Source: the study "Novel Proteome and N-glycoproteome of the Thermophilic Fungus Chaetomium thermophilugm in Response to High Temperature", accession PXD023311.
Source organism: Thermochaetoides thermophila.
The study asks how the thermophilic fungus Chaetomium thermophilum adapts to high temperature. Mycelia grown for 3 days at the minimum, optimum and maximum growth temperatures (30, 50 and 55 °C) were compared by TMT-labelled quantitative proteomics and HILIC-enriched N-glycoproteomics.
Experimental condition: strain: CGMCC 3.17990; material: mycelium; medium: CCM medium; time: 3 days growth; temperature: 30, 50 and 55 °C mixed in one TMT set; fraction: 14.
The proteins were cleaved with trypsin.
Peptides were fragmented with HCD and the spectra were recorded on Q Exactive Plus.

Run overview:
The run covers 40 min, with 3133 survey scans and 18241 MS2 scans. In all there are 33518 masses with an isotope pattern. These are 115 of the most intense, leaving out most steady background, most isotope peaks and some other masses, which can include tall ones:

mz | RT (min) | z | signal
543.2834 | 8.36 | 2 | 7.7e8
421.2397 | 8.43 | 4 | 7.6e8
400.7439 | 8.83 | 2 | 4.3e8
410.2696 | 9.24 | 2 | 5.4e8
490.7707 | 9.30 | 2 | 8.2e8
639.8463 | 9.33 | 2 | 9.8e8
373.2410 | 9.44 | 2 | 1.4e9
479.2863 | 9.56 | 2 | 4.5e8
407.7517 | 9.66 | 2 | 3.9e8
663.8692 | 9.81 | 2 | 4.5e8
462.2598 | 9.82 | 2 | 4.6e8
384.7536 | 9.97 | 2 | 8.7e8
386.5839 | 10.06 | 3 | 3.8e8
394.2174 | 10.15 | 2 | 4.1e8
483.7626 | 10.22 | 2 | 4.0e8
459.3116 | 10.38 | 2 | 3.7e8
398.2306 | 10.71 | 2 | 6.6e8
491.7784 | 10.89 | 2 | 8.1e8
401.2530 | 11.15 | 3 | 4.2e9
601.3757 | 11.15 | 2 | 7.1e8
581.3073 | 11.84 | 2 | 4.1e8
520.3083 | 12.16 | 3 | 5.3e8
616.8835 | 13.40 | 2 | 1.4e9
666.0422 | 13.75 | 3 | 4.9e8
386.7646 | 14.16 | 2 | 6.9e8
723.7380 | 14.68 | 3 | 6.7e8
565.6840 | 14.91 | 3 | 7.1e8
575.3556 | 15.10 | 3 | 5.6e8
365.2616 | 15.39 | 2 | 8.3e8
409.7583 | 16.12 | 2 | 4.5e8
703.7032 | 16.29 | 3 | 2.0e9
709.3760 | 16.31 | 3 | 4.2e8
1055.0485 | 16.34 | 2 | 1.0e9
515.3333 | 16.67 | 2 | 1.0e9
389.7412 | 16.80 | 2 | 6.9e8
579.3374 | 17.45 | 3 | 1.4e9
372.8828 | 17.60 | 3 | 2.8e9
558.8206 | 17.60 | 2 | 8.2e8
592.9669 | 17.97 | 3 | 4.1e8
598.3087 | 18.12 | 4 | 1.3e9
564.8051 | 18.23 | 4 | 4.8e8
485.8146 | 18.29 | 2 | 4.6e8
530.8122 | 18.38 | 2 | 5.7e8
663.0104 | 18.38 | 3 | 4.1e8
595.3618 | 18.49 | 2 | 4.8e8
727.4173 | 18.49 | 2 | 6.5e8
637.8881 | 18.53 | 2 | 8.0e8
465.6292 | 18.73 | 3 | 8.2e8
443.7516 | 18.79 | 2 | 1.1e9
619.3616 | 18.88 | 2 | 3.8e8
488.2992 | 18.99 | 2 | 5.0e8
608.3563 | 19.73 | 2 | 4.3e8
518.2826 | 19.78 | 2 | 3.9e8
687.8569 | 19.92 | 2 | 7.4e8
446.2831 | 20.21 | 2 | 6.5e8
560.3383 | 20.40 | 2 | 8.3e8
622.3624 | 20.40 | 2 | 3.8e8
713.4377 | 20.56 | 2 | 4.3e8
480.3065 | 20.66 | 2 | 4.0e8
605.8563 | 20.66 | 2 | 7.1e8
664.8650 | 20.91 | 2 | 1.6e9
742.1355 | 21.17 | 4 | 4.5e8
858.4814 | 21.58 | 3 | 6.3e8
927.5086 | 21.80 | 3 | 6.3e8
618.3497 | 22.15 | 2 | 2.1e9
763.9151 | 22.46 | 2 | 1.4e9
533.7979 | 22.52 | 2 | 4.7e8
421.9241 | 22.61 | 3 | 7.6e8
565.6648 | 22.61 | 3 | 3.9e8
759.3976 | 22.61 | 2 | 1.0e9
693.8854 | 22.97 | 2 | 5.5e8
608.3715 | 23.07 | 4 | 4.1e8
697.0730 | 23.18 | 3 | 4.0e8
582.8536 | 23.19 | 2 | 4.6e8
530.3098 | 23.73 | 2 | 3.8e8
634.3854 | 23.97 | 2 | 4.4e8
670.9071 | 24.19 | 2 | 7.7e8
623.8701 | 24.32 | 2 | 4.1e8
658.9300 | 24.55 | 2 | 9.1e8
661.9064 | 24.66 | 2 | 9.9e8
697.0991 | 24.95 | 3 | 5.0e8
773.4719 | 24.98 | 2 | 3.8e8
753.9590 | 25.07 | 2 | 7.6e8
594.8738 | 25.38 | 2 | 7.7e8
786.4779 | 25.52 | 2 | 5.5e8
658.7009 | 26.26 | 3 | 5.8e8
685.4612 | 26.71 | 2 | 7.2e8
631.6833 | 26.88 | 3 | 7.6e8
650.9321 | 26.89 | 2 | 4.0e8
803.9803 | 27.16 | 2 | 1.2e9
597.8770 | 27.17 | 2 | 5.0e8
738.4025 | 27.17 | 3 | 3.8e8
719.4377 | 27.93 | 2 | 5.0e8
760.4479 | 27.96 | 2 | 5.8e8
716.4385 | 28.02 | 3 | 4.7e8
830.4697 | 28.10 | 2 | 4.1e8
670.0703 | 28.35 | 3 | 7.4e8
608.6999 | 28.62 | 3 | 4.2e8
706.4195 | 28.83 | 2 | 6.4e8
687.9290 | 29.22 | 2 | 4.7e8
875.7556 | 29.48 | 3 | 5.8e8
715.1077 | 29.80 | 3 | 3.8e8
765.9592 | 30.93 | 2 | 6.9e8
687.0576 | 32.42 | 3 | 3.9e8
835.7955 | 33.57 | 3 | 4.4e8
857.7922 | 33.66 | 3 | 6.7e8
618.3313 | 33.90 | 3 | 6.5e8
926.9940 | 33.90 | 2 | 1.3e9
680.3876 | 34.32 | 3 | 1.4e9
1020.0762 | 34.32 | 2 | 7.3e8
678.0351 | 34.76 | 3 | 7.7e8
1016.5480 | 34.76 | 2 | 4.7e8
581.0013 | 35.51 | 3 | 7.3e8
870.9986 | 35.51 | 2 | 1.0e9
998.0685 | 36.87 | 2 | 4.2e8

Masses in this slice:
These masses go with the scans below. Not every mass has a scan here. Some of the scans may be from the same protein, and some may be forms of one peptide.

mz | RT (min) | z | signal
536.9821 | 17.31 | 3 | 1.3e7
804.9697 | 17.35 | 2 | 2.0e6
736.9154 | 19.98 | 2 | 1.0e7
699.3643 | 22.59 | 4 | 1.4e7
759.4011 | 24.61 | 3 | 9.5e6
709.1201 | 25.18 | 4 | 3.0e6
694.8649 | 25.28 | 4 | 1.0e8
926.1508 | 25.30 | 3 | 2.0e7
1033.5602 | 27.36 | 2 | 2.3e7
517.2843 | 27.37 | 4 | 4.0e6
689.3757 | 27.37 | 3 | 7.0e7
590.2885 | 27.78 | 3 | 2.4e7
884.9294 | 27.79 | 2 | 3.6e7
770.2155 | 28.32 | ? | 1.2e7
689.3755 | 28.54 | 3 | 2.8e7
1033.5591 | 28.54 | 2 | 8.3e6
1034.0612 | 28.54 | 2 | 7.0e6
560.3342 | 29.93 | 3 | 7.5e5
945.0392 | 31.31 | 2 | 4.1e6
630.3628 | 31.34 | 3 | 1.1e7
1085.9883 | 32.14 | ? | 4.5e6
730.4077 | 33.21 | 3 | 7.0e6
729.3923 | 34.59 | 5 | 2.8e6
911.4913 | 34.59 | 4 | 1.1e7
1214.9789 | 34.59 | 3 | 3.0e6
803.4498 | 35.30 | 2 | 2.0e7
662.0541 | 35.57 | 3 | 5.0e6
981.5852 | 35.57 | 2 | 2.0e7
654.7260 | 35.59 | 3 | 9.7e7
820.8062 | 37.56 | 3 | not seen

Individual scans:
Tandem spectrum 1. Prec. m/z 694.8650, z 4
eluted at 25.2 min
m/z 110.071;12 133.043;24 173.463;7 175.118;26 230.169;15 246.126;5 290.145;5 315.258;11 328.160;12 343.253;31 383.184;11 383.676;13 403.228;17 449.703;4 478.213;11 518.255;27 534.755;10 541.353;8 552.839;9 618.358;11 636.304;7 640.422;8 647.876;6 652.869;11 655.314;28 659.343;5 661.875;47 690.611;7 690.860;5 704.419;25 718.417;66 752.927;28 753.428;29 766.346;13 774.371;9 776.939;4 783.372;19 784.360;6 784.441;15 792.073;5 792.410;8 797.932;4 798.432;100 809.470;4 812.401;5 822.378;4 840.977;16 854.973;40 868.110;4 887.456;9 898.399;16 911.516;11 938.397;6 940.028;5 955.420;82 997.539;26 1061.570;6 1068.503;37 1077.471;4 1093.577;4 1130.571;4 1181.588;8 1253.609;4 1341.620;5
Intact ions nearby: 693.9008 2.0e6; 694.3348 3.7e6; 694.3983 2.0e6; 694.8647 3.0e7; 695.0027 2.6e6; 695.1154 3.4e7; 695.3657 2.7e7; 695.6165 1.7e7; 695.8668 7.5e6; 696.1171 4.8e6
Sequence: (tmt)-LPTVPRPNMSIC(cam)ILGDQHDIDR (confident)
Protein: Ribosomal protein (CTHT_0023560, G0S4Z9, Chaetomium thermophilum)
What each peak is: 110.071 = H immonium, 133.043 = C(cam) immonium, 175.118 = y1, 230.169 = tag ion, 290.145 = y2, 315.258 = a1, 328.160 = y5++, 343.253 = b1, 383.184 = y6-H2O++, 383.676 = y6-NH3++, 403.228 = y3, 449.703 = y7++, 478.213 = y8++, 518.255 = y4, 534.755 = y9++, 541.353 = b3, 552.839 = b8++, 618.358 = b9++, 640.422 = b4, 652.869 = b10-H2O++, 655.314 = y5, 661.875 = b10++, 690.611 = p-NH3++++, 690.860 = p-NH3++++ isotope, 718.417 = b11++, 766.346 = y6-NH3, 783.372 = y6, 792.073 = b19+++, 792.410 = b19+++ isotope, 798.432 = b12++, 854.973 = b13++, 868.110 = b21+++, 898.399 = y7, 911.516 = b14++, 938.397 = y8-NH3, 940.028 = b15++, 955.420 = y8, 997.539 = b16++, 1061.570 = b17++, 1068.503 = y9, 1181.588 = y10, 1341.620 = y11

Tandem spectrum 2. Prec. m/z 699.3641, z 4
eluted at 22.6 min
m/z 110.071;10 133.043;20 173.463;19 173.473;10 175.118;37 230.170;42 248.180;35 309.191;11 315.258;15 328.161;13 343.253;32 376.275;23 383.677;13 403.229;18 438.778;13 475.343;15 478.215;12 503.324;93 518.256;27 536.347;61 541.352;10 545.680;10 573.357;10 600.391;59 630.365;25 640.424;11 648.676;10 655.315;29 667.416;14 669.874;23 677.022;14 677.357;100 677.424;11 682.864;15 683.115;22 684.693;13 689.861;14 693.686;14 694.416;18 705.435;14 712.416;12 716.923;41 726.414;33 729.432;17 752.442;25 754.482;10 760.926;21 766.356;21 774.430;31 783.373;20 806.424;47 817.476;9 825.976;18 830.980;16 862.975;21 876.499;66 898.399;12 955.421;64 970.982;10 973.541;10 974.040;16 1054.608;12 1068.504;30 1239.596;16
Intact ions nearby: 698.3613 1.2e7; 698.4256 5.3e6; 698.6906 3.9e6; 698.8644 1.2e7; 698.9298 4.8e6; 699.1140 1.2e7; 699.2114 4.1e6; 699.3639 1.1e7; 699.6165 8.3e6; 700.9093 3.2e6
Sequence: (tmt)-LPTVPRPNM(ox)SIC(cam)ILGDQHDIDR via the M+2 peak (confident)
Protein: Ribosomal protein (CTHT_0023560, G0S4Z9, Chaetomium thermophilum)
What each peak is: 110.071 = H immonium, 133.043 = C(cam) immonium, 175.118 = y1, 230.170 = tag ion, 315.258 = a1, 328.161 = y5++, 343.253 = b1, 383.677 = y6-NH3++, 403.229 = y3, 438.778 = b6-NH3++, 478.215 = y8++, 518.256 = y4, 541.352 = b3, 640.424 = b4, 655.315 = y5, 669.874 = b10++, 682.864 = p-CH4SO++++, 683.115 = p-CH4SO++++ isotope, 726.414 = b11++, 783.373 = y6, 806.424 = b12++, 862.975 = b13++, 898.399 = y7, 955.421 = y8, 1068.504 = y9

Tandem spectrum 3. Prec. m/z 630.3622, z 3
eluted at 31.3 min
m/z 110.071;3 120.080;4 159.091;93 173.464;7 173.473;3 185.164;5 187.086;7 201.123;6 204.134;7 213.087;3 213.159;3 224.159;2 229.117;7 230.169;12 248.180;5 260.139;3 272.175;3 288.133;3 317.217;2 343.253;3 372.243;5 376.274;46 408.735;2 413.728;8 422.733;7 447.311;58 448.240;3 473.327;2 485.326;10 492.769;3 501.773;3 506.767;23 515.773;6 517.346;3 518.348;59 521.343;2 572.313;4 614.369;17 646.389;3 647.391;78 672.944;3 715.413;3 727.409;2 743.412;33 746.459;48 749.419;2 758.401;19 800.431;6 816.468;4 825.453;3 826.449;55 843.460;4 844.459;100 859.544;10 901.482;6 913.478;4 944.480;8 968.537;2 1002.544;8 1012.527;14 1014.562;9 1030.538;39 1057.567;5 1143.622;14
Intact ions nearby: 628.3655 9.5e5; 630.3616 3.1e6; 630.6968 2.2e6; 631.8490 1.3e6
Sequence: (tmt)-AAIEETWLVEAAK(tmt) (confident)
Protein: Putative cap-binding protein (CTHT_0061970, G0SE05, Chaetomium thermophilum)
What each peak is: 159.091 = W immonium, 185.164 = int LV-CO, 201.123 = int VE-CO, 213.159 = int LV, 224.159 = y2++, 229.117 = int VE, 230.169 = tag ion, 260.139 = int TW-CO, 288.133 = int TW, 372.243 = b2, 376.274 = y1, 447.311 = y2, 485.326 = b3, 518.348 = y3, 614.369 = b4, 647.391 = y4, 715.413 = a5, 743.412 = b5, 746.459 = y5, 816.468 = a6, 826.449 = b6-H2O, 844.459 = b6, 859.544 = y6, 1002.544 = a7, 1012.527 = b7-H2O, 1030.538 = b7, 1143.622 = b8

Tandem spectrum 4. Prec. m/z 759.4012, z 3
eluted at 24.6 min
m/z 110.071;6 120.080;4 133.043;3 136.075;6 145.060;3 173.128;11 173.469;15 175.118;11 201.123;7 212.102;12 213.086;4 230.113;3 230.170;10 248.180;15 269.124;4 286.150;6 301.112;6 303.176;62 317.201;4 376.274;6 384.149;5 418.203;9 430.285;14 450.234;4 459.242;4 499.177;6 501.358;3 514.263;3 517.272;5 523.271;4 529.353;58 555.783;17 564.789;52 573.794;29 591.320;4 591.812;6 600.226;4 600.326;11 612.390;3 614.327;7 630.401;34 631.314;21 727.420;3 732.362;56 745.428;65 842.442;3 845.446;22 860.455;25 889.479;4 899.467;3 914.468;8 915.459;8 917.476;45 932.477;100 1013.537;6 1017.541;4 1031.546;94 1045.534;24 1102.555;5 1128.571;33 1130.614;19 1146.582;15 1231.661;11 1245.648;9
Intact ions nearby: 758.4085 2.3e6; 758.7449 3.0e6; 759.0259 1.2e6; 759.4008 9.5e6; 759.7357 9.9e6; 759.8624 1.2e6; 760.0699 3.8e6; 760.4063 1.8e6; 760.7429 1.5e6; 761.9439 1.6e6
Sequence: unidentified

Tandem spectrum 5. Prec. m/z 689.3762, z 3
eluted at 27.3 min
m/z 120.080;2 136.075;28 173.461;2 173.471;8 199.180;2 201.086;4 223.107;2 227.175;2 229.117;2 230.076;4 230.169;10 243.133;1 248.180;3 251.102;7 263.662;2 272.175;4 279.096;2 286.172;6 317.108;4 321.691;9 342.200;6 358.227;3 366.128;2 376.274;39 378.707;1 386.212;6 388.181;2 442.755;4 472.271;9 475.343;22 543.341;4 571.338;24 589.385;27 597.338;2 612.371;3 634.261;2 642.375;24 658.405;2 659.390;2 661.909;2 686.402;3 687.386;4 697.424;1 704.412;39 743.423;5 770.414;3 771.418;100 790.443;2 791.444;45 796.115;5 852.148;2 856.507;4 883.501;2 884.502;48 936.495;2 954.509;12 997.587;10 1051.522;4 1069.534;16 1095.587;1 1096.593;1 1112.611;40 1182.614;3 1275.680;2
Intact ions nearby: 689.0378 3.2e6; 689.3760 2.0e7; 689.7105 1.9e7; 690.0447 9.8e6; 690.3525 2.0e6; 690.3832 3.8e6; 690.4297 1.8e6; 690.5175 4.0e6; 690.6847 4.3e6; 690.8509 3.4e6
Sequence: (tmt)-QNVAELLDYSN(deam)NVK(tmt) (confident)
Protein: Ribosomal protein (CTHT_0023560, G0S4Z9, Chaetomium thermophilum)
What each peak is: 136.075 = Y immonium, 199.180 = int LL-CO, 201.086 = int AE, 223.107 = int YS-CO, 227.175 = int LL, 229.117 = int LD, 230.076 = int N(deam)N, 230.169 = tag ion, 243.133 = int EL, 251.102 = int YS, 279.096 = int DY, 317.108 = int SN(deam)N, 342.200 = int LLD, 358.227 = b1, 366.128 = int DYS, 376.274 = y1, 472.271 = b2, 475.343 = y2, 543.341 = a3, 571.338 = b3, 589.385 = y3, 642.375 = b4, 686.402 = y4-H2O, 687.386 = y4-NH3, 704.412 = y4, 743.423 = a5, 771.418 = b5, 791.444 = y5, 856.507 = a6, 884.502 = b6, 936.495 = y6-H2O, 954.509 = y6, 997.587 = b7, 1051.522 = y7-H2O, 1069.534 = y7, 1095.587 = b8-NH3, 1096.593 = b8-NH3 isotope, 1112.611 = b8, 1182.614 = y8, 1275.680 = b9

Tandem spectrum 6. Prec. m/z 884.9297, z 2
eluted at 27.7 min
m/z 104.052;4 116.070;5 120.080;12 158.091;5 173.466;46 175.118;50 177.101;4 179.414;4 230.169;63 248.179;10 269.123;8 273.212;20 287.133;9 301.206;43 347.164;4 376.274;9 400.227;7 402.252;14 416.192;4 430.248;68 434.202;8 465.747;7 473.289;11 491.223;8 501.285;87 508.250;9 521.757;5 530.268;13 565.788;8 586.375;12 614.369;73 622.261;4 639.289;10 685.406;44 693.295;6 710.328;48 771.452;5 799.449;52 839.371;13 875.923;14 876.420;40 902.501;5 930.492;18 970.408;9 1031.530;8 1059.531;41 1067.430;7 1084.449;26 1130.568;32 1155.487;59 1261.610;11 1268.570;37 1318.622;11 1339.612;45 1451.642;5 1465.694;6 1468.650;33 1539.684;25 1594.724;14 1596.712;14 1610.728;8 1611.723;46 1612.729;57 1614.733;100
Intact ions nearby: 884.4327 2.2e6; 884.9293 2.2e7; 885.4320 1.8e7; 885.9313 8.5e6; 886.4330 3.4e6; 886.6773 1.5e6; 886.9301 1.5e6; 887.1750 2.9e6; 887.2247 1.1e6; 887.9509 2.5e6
Sequence: (tmt)-AEAIANMEAMGFER (confident)
Protein: UV excision repair protein RAD23 (CTHT_0025730, G0S673, Chaetomium thermophilum)
What each peak is: 104.052 = M immonium, 120.080 = F immonium, 158.091 = y1-NH3, 175.118 = y1, 230.169 = tag ion, 273.212 = a1, 287.133 = y2-NH3, 301.206 = b1, 402.252 = a2, 430.248 = b2, 434.202 = y3-NH3, 473.289 = a3, 491.223 = y4-NH3, 501.285 = b3, 508.250 = y4, 586.375 = a4, 614.369 = b4, 622.261 = y5-NH3, 639.289 = y5, 685.406 = b5, 693.295 = y6-NH3, 710.328 = y6, 771.452 = a6, 799.449 = b6, 839.371 = y7, 875.923 = p-H2O++, 876.420 = p-NH3++, 930.492 = b7, 970.408 = y8, 1031.530 = a8, 1059.531 = b8, 1067.430 = y9-NH3, 1084.449 = y9, 1130.568 = b9, 1155.487 = y10, 1261.610 = b10, 1268.570 = y11, 1318.622 = b11, 1339.612 = y12, 1465.694 = b12, 1468.650 = y13

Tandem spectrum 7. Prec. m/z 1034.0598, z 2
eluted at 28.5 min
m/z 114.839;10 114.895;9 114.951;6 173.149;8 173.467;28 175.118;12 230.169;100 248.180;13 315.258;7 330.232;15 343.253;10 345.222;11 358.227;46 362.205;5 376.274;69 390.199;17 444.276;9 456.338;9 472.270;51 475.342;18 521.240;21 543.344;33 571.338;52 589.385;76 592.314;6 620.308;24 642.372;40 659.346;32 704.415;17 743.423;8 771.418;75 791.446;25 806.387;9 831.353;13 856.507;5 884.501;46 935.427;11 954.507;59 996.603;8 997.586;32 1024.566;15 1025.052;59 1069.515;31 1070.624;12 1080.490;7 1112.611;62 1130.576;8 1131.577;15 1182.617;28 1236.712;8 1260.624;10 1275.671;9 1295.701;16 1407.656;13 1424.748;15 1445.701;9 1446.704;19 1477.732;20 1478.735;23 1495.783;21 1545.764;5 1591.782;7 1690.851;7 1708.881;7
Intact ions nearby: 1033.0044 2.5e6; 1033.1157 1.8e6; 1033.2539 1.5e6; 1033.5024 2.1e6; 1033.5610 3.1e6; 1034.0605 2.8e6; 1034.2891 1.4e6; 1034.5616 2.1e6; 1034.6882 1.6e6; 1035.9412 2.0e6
Sequence: (tmt)-QNVAELLDYSN(deam)NVK(tmt) via the M+1 peak (probable)
Protein: Ribosomal protein (CTHT_0023560, G0S4Z9, Chaetomium thermophilum)
What each peak is: 230.169 = tag ion, 330.232 = a1, 358.227 = b1, 376.274 = y1, 444.276 = a2, 472.270 = b2, 475.342 = y2, 543.344 = a3, 571.338 = b3, 589.385 = y3, 642.372 = b4, 704.415 = y4, 743.423 = a5, 771.418 = b5, 791.446 = y5, 856.507 = a6, 884.501 = b6, 954.507 = y6, 997.586 = b7, 1025.052 = p-NH3++, 1112.611 = b8, 1182.617 = y8, 1275.671 = b9, 1295.701 = y9, 1424.748 = y10, 1477.732 = b11, 1478.735 = b11 isotope, 1495.783 = y11, 1591.782 = b12, 1690.851 = b13, 1708.881 = y13

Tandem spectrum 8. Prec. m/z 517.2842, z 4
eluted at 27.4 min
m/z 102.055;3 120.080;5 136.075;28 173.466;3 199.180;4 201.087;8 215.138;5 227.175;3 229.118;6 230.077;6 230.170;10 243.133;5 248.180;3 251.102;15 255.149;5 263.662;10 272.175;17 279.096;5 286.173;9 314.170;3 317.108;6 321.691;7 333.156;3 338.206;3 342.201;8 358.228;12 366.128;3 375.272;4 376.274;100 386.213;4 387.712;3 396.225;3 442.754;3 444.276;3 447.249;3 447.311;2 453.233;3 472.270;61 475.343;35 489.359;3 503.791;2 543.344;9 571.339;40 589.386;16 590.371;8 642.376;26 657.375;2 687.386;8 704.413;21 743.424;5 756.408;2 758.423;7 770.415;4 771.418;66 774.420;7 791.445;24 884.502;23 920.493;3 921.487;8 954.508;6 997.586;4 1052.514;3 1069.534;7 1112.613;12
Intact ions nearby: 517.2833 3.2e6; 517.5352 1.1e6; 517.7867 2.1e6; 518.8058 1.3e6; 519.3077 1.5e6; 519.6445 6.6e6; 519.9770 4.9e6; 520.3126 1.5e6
The same neutral mass as scan 5, in a different charge state and at about the same time. A modification may sit on another residue here, which would move the fragments between the two sites. Recurring here: scan 5's b7, b8, y1, y2, y4, y5, y6 and y7.
Sequence: (tmt)-QNVAELLDYSNN(deam)VK(tmt) (possible) or (tmt)-QNVAELLDYSN(deam)NVK(tmt) (possible)
The site of the modification is ambiguous.
Protein: Ribosomal protein (CTHT_0023560, G0S4Z9, Chaetomium thermophilum)
What each peak is (first sequence): 102.055 = E immonium, 136.075 = Y immonium, 199.180 = int LL-CO, 201.087 = int AE, 215.138 = int EL-CO, 227.175 = int LL, 229.118 = int LD, 230.077 = int NN(deam), 230.170 = tag ion, 243.133 = int EL, 251.102 = int YS, 279.096 = int DY, 314.170 = int AEL, 317.108 = int SNN(deam), 342.201 = int LLD, 358.228 = b1, 366.128 = int DYS, 376.274 = y1, 387.712 = y5-NH3++, 396.225 = y5++, 444.276 = a2, 472.270 = b2, 475.343 = y2, 543.344 = a3, 571.339 = b3, 590.371 = y3, 642.376 = b4, 687.386 = y4-NH3, 704.413 = y4, 743.424 = a5, 771.418 = b5, 774.420 = y5-NH3, 791.445 = y5, 884.502 = b6, 954.508 = y6, 997.586 = b7, 1052.514 = y7-NH3, 1069.534 = y7, 1112.613 = b8

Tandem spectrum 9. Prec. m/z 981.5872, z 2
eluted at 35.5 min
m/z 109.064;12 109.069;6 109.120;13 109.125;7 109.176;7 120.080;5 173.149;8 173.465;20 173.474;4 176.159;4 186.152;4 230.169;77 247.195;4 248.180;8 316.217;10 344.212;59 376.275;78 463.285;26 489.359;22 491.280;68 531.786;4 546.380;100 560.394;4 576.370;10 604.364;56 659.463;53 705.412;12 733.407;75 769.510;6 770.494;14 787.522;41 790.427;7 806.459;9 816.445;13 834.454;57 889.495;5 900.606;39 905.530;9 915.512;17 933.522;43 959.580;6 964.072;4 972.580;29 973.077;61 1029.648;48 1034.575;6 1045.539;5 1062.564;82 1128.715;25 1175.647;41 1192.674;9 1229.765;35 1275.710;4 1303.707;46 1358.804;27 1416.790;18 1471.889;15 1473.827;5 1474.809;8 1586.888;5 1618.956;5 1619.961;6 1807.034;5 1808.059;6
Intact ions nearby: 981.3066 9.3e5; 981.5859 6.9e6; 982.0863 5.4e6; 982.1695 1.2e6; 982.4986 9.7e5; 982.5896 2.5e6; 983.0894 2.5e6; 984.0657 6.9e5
Sequence: (tmt)-NFLETVELQIGLK(tmt) (confident)
Protein: Ribosomal protein (CTHT_0023560, G0S4Z9, Chaetomium thermophilum)
What each peak is: 120.080 = F immonium, 230.169 = tag ion, 316.217 = a1, 344.212 = b1, 376.275 = y1, 463.285 = a2, 489.359 = y2, 491.280 = b2, 546.380 = y3, 576.370 = a3, 604.364 = b3, 659.463 = y4, 705.412 = a4, 733.407 = b4, 770.494 = y5-NH3, 787.522 = y5, 806.459 = a5, 816.445 = b5-H2O, 834.454 = b5, 900.606 = y6, 905.530 = a6, 915.512 = b6-H2O, 933.522 = b6, 972.580 = p-H2O++, 973.077 = p-NH3++, 1029.648 = y7, 1034.575 = a7, 1045.539 = b7-NH3, 1062.564 = b7, 1128.715 = y8, 1175.647 = b8, 1229.765 = y9, 1275.710 = a9, 1303.707 = b9, 1358.804 = y10, 1416.790 = b10, 1471.889 = y11, 1586.888 = b12, 1618.956 = y12, 1619.961 = y12 isotope

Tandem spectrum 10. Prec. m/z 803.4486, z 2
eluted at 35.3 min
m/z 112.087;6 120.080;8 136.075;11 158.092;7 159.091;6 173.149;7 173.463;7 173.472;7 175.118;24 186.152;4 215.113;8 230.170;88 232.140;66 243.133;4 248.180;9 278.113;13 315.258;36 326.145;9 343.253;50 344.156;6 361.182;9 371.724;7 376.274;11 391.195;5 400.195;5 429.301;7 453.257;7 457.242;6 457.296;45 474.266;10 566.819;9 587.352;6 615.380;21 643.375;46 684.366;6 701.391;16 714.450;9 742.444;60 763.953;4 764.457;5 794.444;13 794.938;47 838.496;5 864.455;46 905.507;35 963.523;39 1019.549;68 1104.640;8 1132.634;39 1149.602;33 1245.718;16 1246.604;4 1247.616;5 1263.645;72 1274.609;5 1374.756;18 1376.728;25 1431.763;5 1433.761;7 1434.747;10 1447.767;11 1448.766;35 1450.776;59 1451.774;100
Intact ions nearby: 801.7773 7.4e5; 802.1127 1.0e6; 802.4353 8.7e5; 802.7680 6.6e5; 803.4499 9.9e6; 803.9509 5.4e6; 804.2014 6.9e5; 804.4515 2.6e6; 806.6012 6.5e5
Sequence: (tmt)-LNWVYNIIEGR (confident)
Protein: Putative mRNA decapping protein (CTHT_0038110, G0S8A3, Chaetomium thermophilum)
What each peak is: 112.087 = R-NH3 immonium, 136.075 = Y immonium, 158.092 = y1-NH3, 159.091 = W immonium, 175.118 = y1, 215.113 = y2-NH3, 230.170 = tag ion, 232.140 = y2, 243.133 = int IE, 278.113 = int YN, 315.258 = a1, 343.253 = b1, 344.156 = y3-NH3, 361.182 = y3, 391.195 = int YNI, 400.195 = int NWV, 429.301 = a2, 457.242 = y4-NH3, 457.296 = b2, 474.266 = y4, 587.352 = y5, 615.380 = a3, 643.375 = b3, 684.366 = y6-NH3, 701.391 = y6, 714.450 = a4, 742.444 = b4, 794.444 = p-H2O++, 794.938 = p-NH3++, 864.455 = y7, 905.507 = b5, 963.523 = y8, 1019.549 = b6, 1104.640 = a7, 1132.634 = b7, 1149.602 = y9, 1245.718 = b8, 1263.645 = y10, 1374.756 = b9

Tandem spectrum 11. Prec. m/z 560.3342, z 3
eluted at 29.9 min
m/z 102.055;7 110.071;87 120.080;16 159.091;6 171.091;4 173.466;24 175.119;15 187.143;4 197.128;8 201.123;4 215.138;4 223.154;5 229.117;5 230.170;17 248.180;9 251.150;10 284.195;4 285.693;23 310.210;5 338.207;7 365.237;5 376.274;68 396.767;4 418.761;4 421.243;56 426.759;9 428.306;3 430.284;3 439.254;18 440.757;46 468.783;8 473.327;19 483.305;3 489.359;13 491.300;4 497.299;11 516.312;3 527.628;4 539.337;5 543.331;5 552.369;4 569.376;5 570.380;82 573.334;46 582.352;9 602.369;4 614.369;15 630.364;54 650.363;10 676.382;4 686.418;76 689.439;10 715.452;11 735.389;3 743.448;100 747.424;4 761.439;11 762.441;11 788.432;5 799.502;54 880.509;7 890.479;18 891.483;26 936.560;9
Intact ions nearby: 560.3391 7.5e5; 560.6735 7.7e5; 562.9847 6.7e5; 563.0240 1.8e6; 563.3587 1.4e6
Sequence: (tmt)-TVEALHLLGIVER (probable)
Protein: Putative mRNA decapping protein (CTHT_0038110, G0S8A3, Chaetomium thermophilum)
What each peak is: 102.055 = E immonium, 110.071 = H immonium, 175.119 = y1, 201.123 = int VE-CO, 223.154 = int LH-CO, 229.117 = int VE, 230.170 = tag ion, 251.150 = int LH, 284.195 = int LLG, 430.284 = b2, 440.757 = b6++, 468.783 = y8++, 497.299 = b7++, 516.312 = y4, 573.334 = y5, 582.352 = b9++, 602.369 = a4, 630.364 = b4, 686.418 = y6, 715.452 = a5, 743.448 = b5, 799.502 = y7, 880.509 = b6, 936.560 = y8

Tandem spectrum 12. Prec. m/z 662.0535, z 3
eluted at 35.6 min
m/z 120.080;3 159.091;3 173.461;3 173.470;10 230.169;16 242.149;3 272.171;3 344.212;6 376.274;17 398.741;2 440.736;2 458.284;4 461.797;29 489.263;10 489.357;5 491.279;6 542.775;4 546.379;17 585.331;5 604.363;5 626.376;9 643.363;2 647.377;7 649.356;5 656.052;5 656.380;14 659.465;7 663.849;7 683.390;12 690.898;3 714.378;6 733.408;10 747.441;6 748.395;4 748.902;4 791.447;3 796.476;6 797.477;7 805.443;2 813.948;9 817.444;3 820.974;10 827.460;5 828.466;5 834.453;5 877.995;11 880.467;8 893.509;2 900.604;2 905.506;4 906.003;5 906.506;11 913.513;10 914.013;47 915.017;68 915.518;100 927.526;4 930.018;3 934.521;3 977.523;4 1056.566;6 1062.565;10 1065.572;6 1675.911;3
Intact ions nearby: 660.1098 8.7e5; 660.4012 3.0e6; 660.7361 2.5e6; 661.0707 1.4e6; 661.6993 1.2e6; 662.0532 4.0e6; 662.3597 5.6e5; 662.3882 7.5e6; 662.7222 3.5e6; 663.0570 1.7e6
Against scan 9, this peptide measures about 21.98 Da heavier. Recurring here: that scan's b3, b4, b5, y1, y2, y3, y4 and y6.
Sequence: (tmt)-NFLETVELQIGLK(tmt) plus a sodium ion in place of a proton (+21.982 Da), site not determined (probable)
Protein: Ribosomal protein (CTHT_0023560, G0S4Z9, Chaetomium thermophilum)
What each peak is: 120.080 = F immonium, 230.169 = tag ion, 344.212 = b1, 376.274 = y1, 489.357 = y2, 491.279 = b2, 546.379 = y3, 604.363 = b3, 626.376 = y9++, 656.052 = p-H2O+++, 656.380 = p-NH3+++, 659.465 = y4, 690.898 = y10++, 733.408 = b4, 747.441 = y11++, 820.974 = y12++, 834.453 = b5, 900.604 = y6, 915.518 = b6-H2O

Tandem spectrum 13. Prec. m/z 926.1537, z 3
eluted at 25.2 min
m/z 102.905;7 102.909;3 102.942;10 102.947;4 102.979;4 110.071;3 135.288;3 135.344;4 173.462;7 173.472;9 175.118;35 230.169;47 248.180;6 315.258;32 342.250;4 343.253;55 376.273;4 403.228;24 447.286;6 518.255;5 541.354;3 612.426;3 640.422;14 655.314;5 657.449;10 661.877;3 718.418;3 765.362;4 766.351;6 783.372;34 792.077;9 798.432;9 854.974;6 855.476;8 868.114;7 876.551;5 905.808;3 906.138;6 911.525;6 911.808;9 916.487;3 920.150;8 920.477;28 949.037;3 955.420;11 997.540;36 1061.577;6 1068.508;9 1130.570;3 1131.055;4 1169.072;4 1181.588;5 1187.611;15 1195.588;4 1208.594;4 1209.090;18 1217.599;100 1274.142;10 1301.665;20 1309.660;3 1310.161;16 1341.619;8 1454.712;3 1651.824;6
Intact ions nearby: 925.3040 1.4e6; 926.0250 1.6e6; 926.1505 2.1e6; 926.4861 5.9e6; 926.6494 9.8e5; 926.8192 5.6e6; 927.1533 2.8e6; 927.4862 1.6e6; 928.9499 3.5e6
Same neutral mass as scan 1, in a different charge state and at about the same time. The peaks in common include that scan's y3, y4, y5, y6, y8, y9, y10 and y11.
Sequence: (tmt)-LPTVPRPNMSIC(cam)ILGDQHDIDR (confident)
Protein: Ribosomal protein (CTHT_0023560, G0S4Z9, Chaetomium thermophilum)
What each peak is: 110.071 = H immonium, 175.118 = y1, 230.169 = tag ion, 315.258 = a1, 343.253 = b1, 403.228 = y3, 447.286 = b6++, 518.255 = y4, 541.354 = b3, 612.426 = a4, 640.422 = b4, 655.314 = y5, 661.877 = b10++, 718.418 = b11++, 765.362 = y6-H2O, 766.351 = y6-NH3, 783.372 = y6, 798.432 = b12++, 854.974 = b13++, 855.476 = b13++ isotope, 876.551 = b6-NH3, 920.150 = p-H2O+++, 920.477 = p-NH3+++, 955.420 = y8, 997.540 = b16++, 1061.577 = b17++, 1068.508 = y9, 1169.072 = y20++, 1181.588 = y10, 1187.611 = b19++, 1208.594 = y21-H2O++, 1209.090 = y21-NH3++, 1217.599 = y21++, 1301.665 = b21++, 1341.619 = y11, 1454.712 = y12

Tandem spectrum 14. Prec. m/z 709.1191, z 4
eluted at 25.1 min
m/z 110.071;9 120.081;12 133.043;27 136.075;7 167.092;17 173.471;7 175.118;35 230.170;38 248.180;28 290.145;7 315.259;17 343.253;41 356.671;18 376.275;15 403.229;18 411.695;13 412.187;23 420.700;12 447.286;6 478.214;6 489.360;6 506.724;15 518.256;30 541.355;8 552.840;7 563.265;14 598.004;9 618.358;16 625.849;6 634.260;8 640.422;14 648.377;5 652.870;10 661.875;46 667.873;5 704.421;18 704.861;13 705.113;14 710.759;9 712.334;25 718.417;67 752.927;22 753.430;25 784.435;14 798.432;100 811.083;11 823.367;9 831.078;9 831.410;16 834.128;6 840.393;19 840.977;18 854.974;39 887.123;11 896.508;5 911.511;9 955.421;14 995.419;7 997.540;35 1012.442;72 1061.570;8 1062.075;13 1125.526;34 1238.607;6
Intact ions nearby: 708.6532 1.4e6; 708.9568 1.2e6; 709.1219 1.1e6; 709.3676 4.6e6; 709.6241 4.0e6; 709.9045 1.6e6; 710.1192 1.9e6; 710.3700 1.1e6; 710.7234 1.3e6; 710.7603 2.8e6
Compared with scan 13, the neutral mass is about 57.01 Da heavier. The peaks in common include that scan's b11++, b12++, b13++, b16++, b17++, y1, y3 and y4. Shifted by that mass: scan 13's y5 to 712.334, y6 to 840.393, y8 to 1012.442, y9 to 1125.526, y10 to 1238.607.
Sequence: (tmt)-LPTVPRPNMSIC(cam)ILGDQH(cam)DIDR (probable)
Protein: Ribosomal protein (CTHT_0023560, G0S4Z9, Chaetomium thermophilum)
What each peak is: 110.071 = H immonium, 133.043 = C(cam) immonium, 175.118 = y1, 230.170 = tag ion, 290.145 = y2, 315.259 = a1, 343.253 = b1, 356.671 = y5++, 403.229 = y3, 411.695 = y6-H2O++, 412.187 = y6-NH3++, 420.700 = y6++, 447.286 = b6++, 478.214 = y7++, 506.724 = y8++, 518.256 = y4, 541.355 = b3, 552.840 = b8++, 563.265 = y9++, 618.358 = b9++, 640.422 = b4, 648.377 = int PTVPRP, 652.870 = b10-H2O++, 661.875 = b10++, 704.861 = p-NH3++++, 705.113 = p-NH3++++ isotope, 712.334 = y5, 718.417 = b11++, 798.432 = b12++, 811.083 = b19+++, 823.367 = y6-NH3, 831.078 = y21+++, 831.410 = y21+++ isotope, 840.393 = y6, 854.974 = b13++, 887.123 = b21+++, 911.511 = b14++, 955.421 = y7, 995.419 = y8-NH3, 997.540 = b16++, 1012.442 = y8, 1061.570 = b17++, 1062.075 = b17++ isotope, 1125.526 = y9, 1238.607 = y10

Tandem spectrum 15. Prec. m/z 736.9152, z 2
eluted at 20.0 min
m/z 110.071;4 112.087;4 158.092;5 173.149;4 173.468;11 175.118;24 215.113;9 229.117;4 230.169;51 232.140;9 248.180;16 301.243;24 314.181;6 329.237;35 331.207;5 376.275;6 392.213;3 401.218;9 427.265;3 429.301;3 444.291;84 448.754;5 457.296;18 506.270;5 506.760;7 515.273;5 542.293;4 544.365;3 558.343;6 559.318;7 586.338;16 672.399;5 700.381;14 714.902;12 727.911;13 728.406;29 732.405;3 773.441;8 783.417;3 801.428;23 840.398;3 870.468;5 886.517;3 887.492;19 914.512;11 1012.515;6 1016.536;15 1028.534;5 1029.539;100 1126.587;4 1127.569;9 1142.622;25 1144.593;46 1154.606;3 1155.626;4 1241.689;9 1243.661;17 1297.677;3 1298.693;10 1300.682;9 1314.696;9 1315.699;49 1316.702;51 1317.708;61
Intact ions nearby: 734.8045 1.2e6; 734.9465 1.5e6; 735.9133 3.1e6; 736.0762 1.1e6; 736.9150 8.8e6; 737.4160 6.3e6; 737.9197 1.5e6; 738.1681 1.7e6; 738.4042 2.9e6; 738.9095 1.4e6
Sequence: (tmt)-VQENTIDLVGR (confident)
Protein: TOG domain-containing protein (CTHT_0003510, G0RZM7, Chaetomium thermophilum)
What each peak is: 112.087 = R-NH3 immonium, 158.092 = y1-NH3, 175.118 = y1, 215.113 = y2-NH3, 229.117 = int ID, 230.169 = tag ion, 232.140 = y2, 301.243 = a1, 314.181 = y3-NH3, 329.237 = b1, 331.207 = y3, 427.265 = y4-NH3, 429.301 = a2, 444.291 = y4, 457.296 = b2, 542.293 = y5-NH3, 558.343 = a3, 559.318 = y5, 586.338 = b3, 672.399 = y6, 700.381 = b4, 727.911 = p-H2O++, 728.406 = p-NH3++, 783.417 = b5-H2O, 801.428 = b5, 870.468 = y8-NH3, 886.517 = a6, 887.492 = y8, 914.512 = b6, 1012.515 = b7-NH3, 1016.536 = y9, 1029.539 = b7, 1126.587 = y10-H2O, 1127.569 = y10-NH3, 1142.622 = b8, 1144.593 = y10, 1241.689 = b9

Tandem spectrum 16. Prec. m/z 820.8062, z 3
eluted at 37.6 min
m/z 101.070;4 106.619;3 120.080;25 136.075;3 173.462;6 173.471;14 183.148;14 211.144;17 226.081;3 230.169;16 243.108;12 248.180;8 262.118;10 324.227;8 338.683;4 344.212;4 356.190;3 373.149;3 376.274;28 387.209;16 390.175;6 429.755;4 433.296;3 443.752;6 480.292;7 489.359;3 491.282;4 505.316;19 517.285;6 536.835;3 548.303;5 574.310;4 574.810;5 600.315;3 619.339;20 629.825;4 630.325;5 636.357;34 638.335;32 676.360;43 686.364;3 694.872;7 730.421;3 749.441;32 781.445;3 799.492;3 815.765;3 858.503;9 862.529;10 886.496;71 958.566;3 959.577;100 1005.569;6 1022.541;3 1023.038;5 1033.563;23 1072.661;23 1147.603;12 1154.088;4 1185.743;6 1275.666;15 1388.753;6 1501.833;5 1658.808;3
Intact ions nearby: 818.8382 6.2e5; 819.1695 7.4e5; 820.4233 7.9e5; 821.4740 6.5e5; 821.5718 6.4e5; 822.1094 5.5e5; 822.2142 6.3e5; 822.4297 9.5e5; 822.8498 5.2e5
Sequence: (tmt)-NFGAGPLFNQILPLLMEK(tmt) (confident)
Protein: TOG domain-containing protein (CTHT_0003510, G0RZM7, Chaetomium thermophilum)
What each peak is: 101.070 = Q immonium, 120.080 = F immonium, 183.148 = int PL-CO, 211.144 = int PL, 230.169 = tag ion, 243.108 = int NQ, 262.118 = int FN, 324.227 = int ILP, 344.212 = b1, 356.190 = int NQI, 376.274 = y1, 390.175 = int FNQ, 480.292 = y6++, 491.282 = b2, 505.316 = y2, 536.835 = y7++, 548.303 = b3, 600.315 = int PLFNQ, 619.339 = b4, 636.357 = y3, 676.360 = b5, 749.441 = y4, 858.503 = a7, 862.529 = y5, 886.496 = b7, 959.577 = y6, 1005.569 = a8, 1033.563 = b8, 1072.661 = y7, 1147.603 = b9, 1185.743 = y8, 1275.666 = b10, 1388.753 = b11, 1501.833 = b12

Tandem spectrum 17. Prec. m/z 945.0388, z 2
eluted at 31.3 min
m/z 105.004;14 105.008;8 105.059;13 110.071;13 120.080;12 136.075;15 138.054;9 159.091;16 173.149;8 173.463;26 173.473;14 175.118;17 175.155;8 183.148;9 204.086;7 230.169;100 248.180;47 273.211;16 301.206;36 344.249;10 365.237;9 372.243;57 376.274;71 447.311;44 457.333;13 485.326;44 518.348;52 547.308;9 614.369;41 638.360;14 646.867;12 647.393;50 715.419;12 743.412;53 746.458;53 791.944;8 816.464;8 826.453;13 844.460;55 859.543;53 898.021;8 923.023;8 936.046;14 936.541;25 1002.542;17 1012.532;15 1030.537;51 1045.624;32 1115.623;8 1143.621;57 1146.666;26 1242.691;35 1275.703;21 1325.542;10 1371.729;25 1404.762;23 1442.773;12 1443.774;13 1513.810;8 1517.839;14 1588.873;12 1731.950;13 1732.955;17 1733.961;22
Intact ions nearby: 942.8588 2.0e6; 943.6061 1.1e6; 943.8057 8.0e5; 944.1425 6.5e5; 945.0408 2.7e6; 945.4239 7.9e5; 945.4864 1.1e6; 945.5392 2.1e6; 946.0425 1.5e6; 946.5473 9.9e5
The same neutral mass as scan 3, at another charge and at about the same time. Recurring here: scan 3's b7, b8, y1, y2, y3, y4, y5 and y6.
Sequence: (tmt)-AAIEETWLVEAAK(tmt) (confident)
Protein: Putative cap-binding protein (CTHT_0061970, G0SE05, Chaetomium thermophilum)
What each peak is: 159.091 = W immonium, 230.169 = tag ion, 273.211 = a1, 301.206 = b1, 344.249 = a2, 372.243 = b2, 376.274 = y1, 447.311 = y2, 457.333 = a3, 485.326 = b3, 518.348 = y3, 614.369 = b4, 638.360 = y9++, 647.393 = y4, 715.419 = a5, 743.412 = b5, 746.458 = y5, 816.464 = a6, 826.453 = b6-H2O, 844.460 = b6, 859.543 = y6, 1002.542 = a7, 1012.532 = b7-H2O, 1030.537 = b7, 1045.624 = y7, 1115.623 = a8, 1143.621 = b8, 1146.666 = y8, 1242.691 = b9, 1275.703 = y9, 1371.729 = b10, 1404.762 = y10, 1442.773 = b11, 1443.774 = b11 isotope, 1513.810 = b12, 1517.839 = y11, 1588.873 = y12

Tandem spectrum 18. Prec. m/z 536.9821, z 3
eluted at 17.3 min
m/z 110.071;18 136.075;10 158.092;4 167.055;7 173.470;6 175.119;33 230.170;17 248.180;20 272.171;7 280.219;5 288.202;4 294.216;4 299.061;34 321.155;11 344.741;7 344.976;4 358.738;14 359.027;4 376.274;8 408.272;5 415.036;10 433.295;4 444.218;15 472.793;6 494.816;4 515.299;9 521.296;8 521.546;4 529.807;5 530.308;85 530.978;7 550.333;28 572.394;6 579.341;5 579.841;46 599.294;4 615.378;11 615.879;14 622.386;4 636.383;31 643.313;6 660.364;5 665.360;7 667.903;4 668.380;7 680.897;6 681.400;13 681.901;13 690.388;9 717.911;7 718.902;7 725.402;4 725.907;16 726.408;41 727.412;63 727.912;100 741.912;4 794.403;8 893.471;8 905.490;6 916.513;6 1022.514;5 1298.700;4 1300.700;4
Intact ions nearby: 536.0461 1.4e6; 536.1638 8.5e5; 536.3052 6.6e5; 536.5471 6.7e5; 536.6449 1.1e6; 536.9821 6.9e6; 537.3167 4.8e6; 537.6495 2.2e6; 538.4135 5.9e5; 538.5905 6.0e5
Sequence: (tmt)-K(tmt)EVEDVIYR (confident)
Protein: Putative mRNA decapping protein (CTHT_0038110, G0S8A3, Chaetomium thermophilum)
What each peak is: 136.075 = Y immonium, 158.092 = y1-NH3, 175.119 = y1, 230.170 = tag ion, 294.216 = b1++, 321.155 = y2-NH3, 358.738 = b2++, 408.272 = b3++, 472.793 = b4++, 521.296 = b5-H2O++, 530.308 = b5++, 530.978 = p-H2O+++, 550.333 = y4, 579.841 = b6++, 636.383 = b7++, 665.360 = y5, 717.911 = b8++, 794.403 = y6, 893.471 = y7, 1022.514 = y8

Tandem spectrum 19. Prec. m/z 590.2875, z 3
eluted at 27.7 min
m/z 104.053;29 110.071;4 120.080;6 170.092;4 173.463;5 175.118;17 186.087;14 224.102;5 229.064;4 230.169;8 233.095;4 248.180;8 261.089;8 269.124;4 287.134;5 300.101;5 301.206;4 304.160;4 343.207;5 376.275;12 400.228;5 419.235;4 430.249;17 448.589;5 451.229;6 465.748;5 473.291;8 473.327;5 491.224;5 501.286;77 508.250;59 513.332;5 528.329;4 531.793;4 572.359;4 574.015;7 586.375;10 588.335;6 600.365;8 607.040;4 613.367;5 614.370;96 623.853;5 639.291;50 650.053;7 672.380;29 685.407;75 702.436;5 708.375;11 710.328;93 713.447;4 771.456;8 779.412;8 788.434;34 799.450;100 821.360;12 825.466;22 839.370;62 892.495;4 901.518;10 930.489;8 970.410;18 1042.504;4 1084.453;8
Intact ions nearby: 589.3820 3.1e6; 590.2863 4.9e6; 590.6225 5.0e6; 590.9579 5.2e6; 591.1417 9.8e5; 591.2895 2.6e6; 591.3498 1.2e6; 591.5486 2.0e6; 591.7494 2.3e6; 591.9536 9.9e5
The same neutral mass as scan 6, at another charge and at about the same time. The peaks in common include that scan's b7, y1, y4, y5, y6, y7, y8 and y9.
Sequence: (tmt)-AEAIANMEAMGFER (confident)
Protein: UV excision repair protein RAD23 (CTHT_0025730, G0S673, Chaetomium thermophilum)
What each peak is: 104.053 = M immonium, 120.080 = F immonium, 175.118 = y1, 186.087 = int AN, 230.169 = tag ion, 233.095 = int ME-CO, 261.089 = int ME, 287.134 = y2-NH3, 301.206 = b1, 304.160 = y2, 430.249 = b2, 451.229 = y3, 473.291 = a3, 491.224 = y4-NH3, 501.286 = b3, 508.250 = y4, 586.375 = a4, 614.370 = b4, 639.291 = y5, 685.407 = b5, 710.328 = y6, 771.456 = a6, 799.450 = b6, 821.360 = y7-H2O, 839.370 = y7, 930.489 = b7, 970.410 = y8, 1042.504 = b8-NH3, 1084.453 = y9

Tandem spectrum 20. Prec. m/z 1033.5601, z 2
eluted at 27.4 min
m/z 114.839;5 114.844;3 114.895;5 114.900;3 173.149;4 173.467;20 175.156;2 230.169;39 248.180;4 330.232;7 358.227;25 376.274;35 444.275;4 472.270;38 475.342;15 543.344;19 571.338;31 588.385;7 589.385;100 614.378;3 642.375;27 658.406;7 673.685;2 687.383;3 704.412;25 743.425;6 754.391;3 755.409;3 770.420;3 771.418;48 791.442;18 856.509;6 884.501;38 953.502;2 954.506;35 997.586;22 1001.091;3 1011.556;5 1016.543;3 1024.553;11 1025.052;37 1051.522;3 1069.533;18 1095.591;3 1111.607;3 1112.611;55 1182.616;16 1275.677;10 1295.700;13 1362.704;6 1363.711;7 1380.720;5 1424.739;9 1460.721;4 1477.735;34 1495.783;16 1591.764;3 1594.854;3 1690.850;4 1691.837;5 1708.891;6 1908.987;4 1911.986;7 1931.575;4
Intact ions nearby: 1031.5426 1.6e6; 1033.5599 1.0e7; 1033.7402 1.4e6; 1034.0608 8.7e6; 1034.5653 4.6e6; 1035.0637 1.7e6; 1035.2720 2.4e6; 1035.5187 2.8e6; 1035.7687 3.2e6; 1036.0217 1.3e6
The same neutral mass as scan 5, at another charge and at about the same time. Recurring here: that scan's y1, y2, y3, y4, y5, y6, y7 and y8.
Sequence: (tmt)-QNVAELLDYSN(deam)NVK(tmt) (confident)
Protein: Ribosomal protein (CTHT_0023560, G0S4Z9, Chaetomium thermophilum)
What each peak is: 230.169 = tag ion, 330.232 = a1, 358.227 = b1, 376.274 = y1, 444.275 = a2, 472.270 = b2, 475.342 = y2, 543.344 = a3, 571.338 = b3, 589.385 = y3, 614.378 = a4, 642.375 = b4, 687.383 = y4-NH3, 704.412 = y4, 743.425 = a5, 754.391 = b5-NH3, 771.418 = b5, 791.442 = y5, 856.509 = a6, 884.501 = b6, 954.506 = y6, 997.586 = b7, 1024.553 = p-H2O++, 1025.052 = p-NH3++, 1051.522 = y7-H2O, 1069.533 = y7, 1095.591 = b8-NH3, 1112.611 = b8, 1182.616 = y8, 1275.677 = b9, 1295.700 = y9, 1362.704 = b10, 1363.711 = b10 isotope, 1424.739 = y10, 1477.735 = b11, 1495.783 = y11, 1591.764 = b12, 1594.854 = y12, 1690.850 = b13, 1708.891 = y13

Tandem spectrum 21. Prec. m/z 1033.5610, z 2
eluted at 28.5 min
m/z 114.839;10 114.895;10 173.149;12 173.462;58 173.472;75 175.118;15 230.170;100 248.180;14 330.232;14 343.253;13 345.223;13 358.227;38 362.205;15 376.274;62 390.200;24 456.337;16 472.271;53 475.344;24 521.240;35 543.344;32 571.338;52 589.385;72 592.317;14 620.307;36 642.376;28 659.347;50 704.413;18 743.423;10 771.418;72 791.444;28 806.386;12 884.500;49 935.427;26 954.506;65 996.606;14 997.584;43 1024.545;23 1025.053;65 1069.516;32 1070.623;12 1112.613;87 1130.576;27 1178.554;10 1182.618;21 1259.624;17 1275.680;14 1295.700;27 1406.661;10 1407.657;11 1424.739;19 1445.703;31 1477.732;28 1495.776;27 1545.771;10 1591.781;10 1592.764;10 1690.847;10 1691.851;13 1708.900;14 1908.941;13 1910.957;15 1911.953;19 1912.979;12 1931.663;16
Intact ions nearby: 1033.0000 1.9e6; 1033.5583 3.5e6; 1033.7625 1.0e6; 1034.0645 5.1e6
The same neutral mass as scan 5, at another charge. Shared peaks include that scan's b9, y1, y2, y3, y4, y5, y6 and y8.
Sequence: (tmt)-QNVAELLDYSN(deam)NVK(tmt) (confident)
Protein: Ribosomal protein (CTHT_0023560, G0S4Z9, Chaetomium thermophilum)
What each peak is: 230.170 = tag ion, 330.232 = a1, 358.227 = b1, 376.274 = y1, 472.271 = b2, 475.344 = y2, 543.344 = a3, 571.338 = b3, 589.385 = y3, 642.376 = b4, 704.413 = y4, 743.423 = a5, 771.418 = b5, 791.444 = y5, 884.500 = b6, 954.506 = y6, 997.584 = b7, 1024.545 = p-H2O++, 1025.053 = p-NH3++, 1112.613 = b8, 1182.618 = y8, 1275.680 = b9, 1295.700 = y9, 1424.739 = y10, 1477.732 = b11, 1495.776 = y11, 1591.781 = b12, 1690.847 = b13, 1691.851 = y13-NH3, 1708.900 = y13

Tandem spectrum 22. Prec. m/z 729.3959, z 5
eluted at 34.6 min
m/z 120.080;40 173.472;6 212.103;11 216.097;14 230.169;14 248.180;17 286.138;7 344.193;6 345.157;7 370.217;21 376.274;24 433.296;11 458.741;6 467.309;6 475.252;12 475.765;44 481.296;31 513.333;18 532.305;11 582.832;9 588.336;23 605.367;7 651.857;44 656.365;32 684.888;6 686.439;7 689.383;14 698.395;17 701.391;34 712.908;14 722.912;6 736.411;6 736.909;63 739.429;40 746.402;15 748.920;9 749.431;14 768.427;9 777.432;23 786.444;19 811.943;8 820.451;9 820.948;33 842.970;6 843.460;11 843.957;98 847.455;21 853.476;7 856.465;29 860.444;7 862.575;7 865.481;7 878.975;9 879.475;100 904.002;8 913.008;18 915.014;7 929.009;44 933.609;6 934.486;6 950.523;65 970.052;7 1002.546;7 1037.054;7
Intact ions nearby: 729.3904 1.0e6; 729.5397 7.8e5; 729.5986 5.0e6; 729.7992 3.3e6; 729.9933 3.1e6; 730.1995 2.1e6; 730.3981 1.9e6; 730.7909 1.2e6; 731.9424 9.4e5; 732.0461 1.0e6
Sequence: (tmt)-STWK(tmt)PEDVAVDAVFSQIFTLPNPEHK(tmt) (probable)
Protein: Putative cap-binding protein (CTHT_0061970, G0SE05, Chaetomium thermophilum)
What each peak is: 120.080 = F immonium, 212.103 = int PN, 216.097 = int SQ, 230.169 = tag ion, 286.138 = int DVA, 370.217 = y4++, 376.274 = y1, 475.765 = y6++, 481.296 = b4++, 513.333 = y2, 532.305 = y7++, 582.832 = y8++, 651.857 = b7++, 656.365 = y9++, 701.391 = b8++, 712.908 = y10++, 736.909 = b9++, 739.429 = y4, 768.427 = y11-NH3++, 777.432 = b10-H2O++, 786.444 = b10++, 811.943 = y12-NH3++, 820.451 = y12++, 843.957 = b11++, 853.476 = y5, 879.475 = b12++, 929.009 = b13++, 950.523 = y6, 1002.546 = b14++, 1037.054 = b15-H2O++

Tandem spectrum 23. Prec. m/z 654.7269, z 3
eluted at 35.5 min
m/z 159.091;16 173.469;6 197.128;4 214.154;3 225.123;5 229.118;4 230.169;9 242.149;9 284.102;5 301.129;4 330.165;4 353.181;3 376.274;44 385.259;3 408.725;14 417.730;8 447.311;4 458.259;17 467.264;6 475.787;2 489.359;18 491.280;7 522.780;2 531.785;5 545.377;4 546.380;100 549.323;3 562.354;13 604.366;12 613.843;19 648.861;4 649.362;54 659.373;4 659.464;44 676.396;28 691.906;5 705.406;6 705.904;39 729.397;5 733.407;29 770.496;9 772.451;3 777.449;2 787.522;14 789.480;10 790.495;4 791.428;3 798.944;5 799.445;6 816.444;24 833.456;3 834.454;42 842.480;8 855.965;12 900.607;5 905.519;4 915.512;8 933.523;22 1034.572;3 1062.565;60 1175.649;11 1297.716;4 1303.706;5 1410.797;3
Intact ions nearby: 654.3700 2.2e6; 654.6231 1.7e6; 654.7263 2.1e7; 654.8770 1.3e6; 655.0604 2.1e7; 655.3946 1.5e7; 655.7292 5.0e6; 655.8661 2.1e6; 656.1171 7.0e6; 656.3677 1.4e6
Same neutral mass as scan 9, in a different charge state and at about the same time. Shared peaks include scan 9's b8, b9, y1, y2, y3, y4, y5 and y6.
Sequence: (tmt)-NFLETVELQIGLK(tmt) (confident)
Protein: Ribosomal protein (CTHT_0023560, G0S4Z9, Chaetomium thermophilum)
What each peak is: 214.154 = int LQ-CO, 229.118 = int VE, 230.169 = tag ion, 242.149 = int LQ, 330.165 = int ETV, 376.274 = y1, 489.359 = y2, 491.280 = b2, 546.380 = y3, 604.366 = b3, 659.464 = y4, 733.407 = b4, 770.496 = y5-NH3, 787.522 = y5, 816.444 = b5-H2O, 834.454 = b5, 900.607 = y6, 915.512 = b6-H2O, 933.523 = b6, 1034.572 = a7, 1062.565 = b7, 1175.649 = b8, 1303.706 = b9

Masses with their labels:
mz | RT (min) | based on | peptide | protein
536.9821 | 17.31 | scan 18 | (tmt)-K(tmt)EVEDVIYR | Putative mRNA decapping protein (G0S8A3)
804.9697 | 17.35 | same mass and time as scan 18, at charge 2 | (tmt)-K(tmt)EVEDVIYR | Putative mRNA decapping protein (G0S8A3)
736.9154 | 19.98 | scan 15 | (tmt)-VQENTIDLVGR | TOG domain-containing protein (G0RZM7)
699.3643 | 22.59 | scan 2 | (tmt)-LPTVPRPNM(ox)SIC(cam)ILGDQHDIDR via the M+2 peak | Ribosomal protein (G0S4Z9)
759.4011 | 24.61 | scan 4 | not assigned | -
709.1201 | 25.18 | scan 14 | (tmt)-LPTVPRPNMSIC(cam)ILGDQH(cam)DIDR | Ribosomal protein (G0S4Z9)
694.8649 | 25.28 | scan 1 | (tmt)-LPTVPRPNMSIC(cam)ILGDQHDIDR | Ribosomal protein (G0S4Z9)
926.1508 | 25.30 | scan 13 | (tmt)-LPTVPRPNMSIC(cam)ILGDQHDIDR | Ribosomal protein (G0S4Z9)
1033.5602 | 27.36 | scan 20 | (tmt)-QNVAELLDYSN(deam)NVK(tmt) | Ribosomal protein (G0S4Z9)
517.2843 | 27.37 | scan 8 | (tmt)-QNVAELLDYSNN(deam)VK(tmt) (site uncertain) | Ribosomal protein (G0S4Z9)
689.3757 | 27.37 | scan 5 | (tmt)-QNVAELLDYSN(deam)NVK(tmt) | Ribosomal protein (G0S4Z9)
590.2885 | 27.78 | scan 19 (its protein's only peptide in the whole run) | (tmt)-AEAIANMEAMGFER | UV excision repair protein RAD23 (G0S673) (rests on one peptide)
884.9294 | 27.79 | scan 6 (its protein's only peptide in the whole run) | (tmt)-AEAIANMEAMGFER | UV excision repair protein RAD23 (G0S673) (rests on one peptide)
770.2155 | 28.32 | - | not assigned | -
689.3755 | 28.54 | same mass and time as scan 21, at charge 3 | (tmt)-QNVAELLDYSN(deam)NVK(tmt) | Ribosomal protein (G0S4Z9)
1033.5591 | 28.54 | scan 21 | (tmt)-QNVAELLDYSN(deam)NVK(tmt) | Ribosomal protein (G0S4Z9)
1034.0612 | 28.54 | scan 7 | (tmt)-QNVAELLDYSN(deam)NVK(tmt) via the M+1 peak | Ribosomal protein (G0S4Z9)
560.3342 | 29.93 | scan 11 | (tmt)-TVEALHLLGIVER | Putative mRNA decapping protein (G0S8A3)
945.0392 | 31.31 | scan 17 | (tmt)-AAIEETWLVEAAK(tmt) | Putative cap-binding protein (G0SE05)
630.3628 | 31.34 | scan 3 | (tmt)-AAIEETWLVEAAK(tmt) | Putative cap-binding protein (G0SE05)
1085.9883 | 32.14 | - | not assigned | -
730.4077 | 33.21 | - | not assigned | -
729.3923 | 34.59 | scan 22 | (tmt)-STWK(tmt)PEDVAVDAVFSQIFTLPNPEHK(tmt) | Putative cap-binding protein (G0SE05)
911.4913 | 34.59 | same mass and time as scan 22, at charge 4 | (tmt)-STWK(tmt)PEDVAVDAVFSQIFTLPNPEHK(tmt) | Putative cap-binding protein (G0SE05)
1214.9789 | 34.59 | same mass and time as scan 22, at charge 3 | (tmt)-STWK(tmt)PEDVAVDAVFSQIFTLPNPEHK(tmt) | Putative cap-binding protein (G0SE05)
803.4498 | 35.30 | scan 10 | (tmt)-LNWVYNIIEGR | Putative mRNA decapping protein (G0S8A3)
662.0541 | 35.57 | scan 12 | (tmt)-NFLETVELQIGLK(tmt), carrying a sodium ion in place of a proton (+21.982 Da) at an undetermined site | Ribosomal protein (G0S4Z9)
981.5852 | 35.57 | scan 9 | (tmt)-NFLETVELQIGLK(tmt) | Ribosomal protein (G0S4Z9)
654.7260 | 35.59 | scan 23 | (tmt)-NFLETVELQIGLK(tmt) | Ribosomal protein (G0S4Z9)
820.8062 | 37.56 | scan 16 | (tmt)-NFGAGPLFNQILPLLMEK(tmt) | TOG domain-containing protein (G0RZM7)

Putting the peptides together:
- Scans 1, 2, 5, 7, 8, 9, 12, 13, 14, 20, 21 and 23: 3 peptides of Ribosomal protein (CTHT_0023560, G0S4Z9, Chaetomium thermophilum). These scans cover residues 11-24, 27-39 and 55-76 of its 217 residues.
- Scans 3, 17 and 22: 2 peptides of Putative cap-binding protein (CTHT_0061970, G0SE05, Chaetomium thermophilum). These scans cover residues 391-416 and 781-793 of its 841 residues.
- Scans 10, 11 and 18: 3 peptides of Putative mRNA decapping protein (CTHT_0038110, G0S8A3, Chaetomium thermophilum). These scans cover residues 150-169 and 192-204 of its 346 residues.
- Scans 15 and 16: 2 peptides of TOG domain-containing protein (CTHT_0003510, G0RZM7, Chaetomium thermophilum). These scans cover residues 444-461 and 934-944 of its 1204 residues.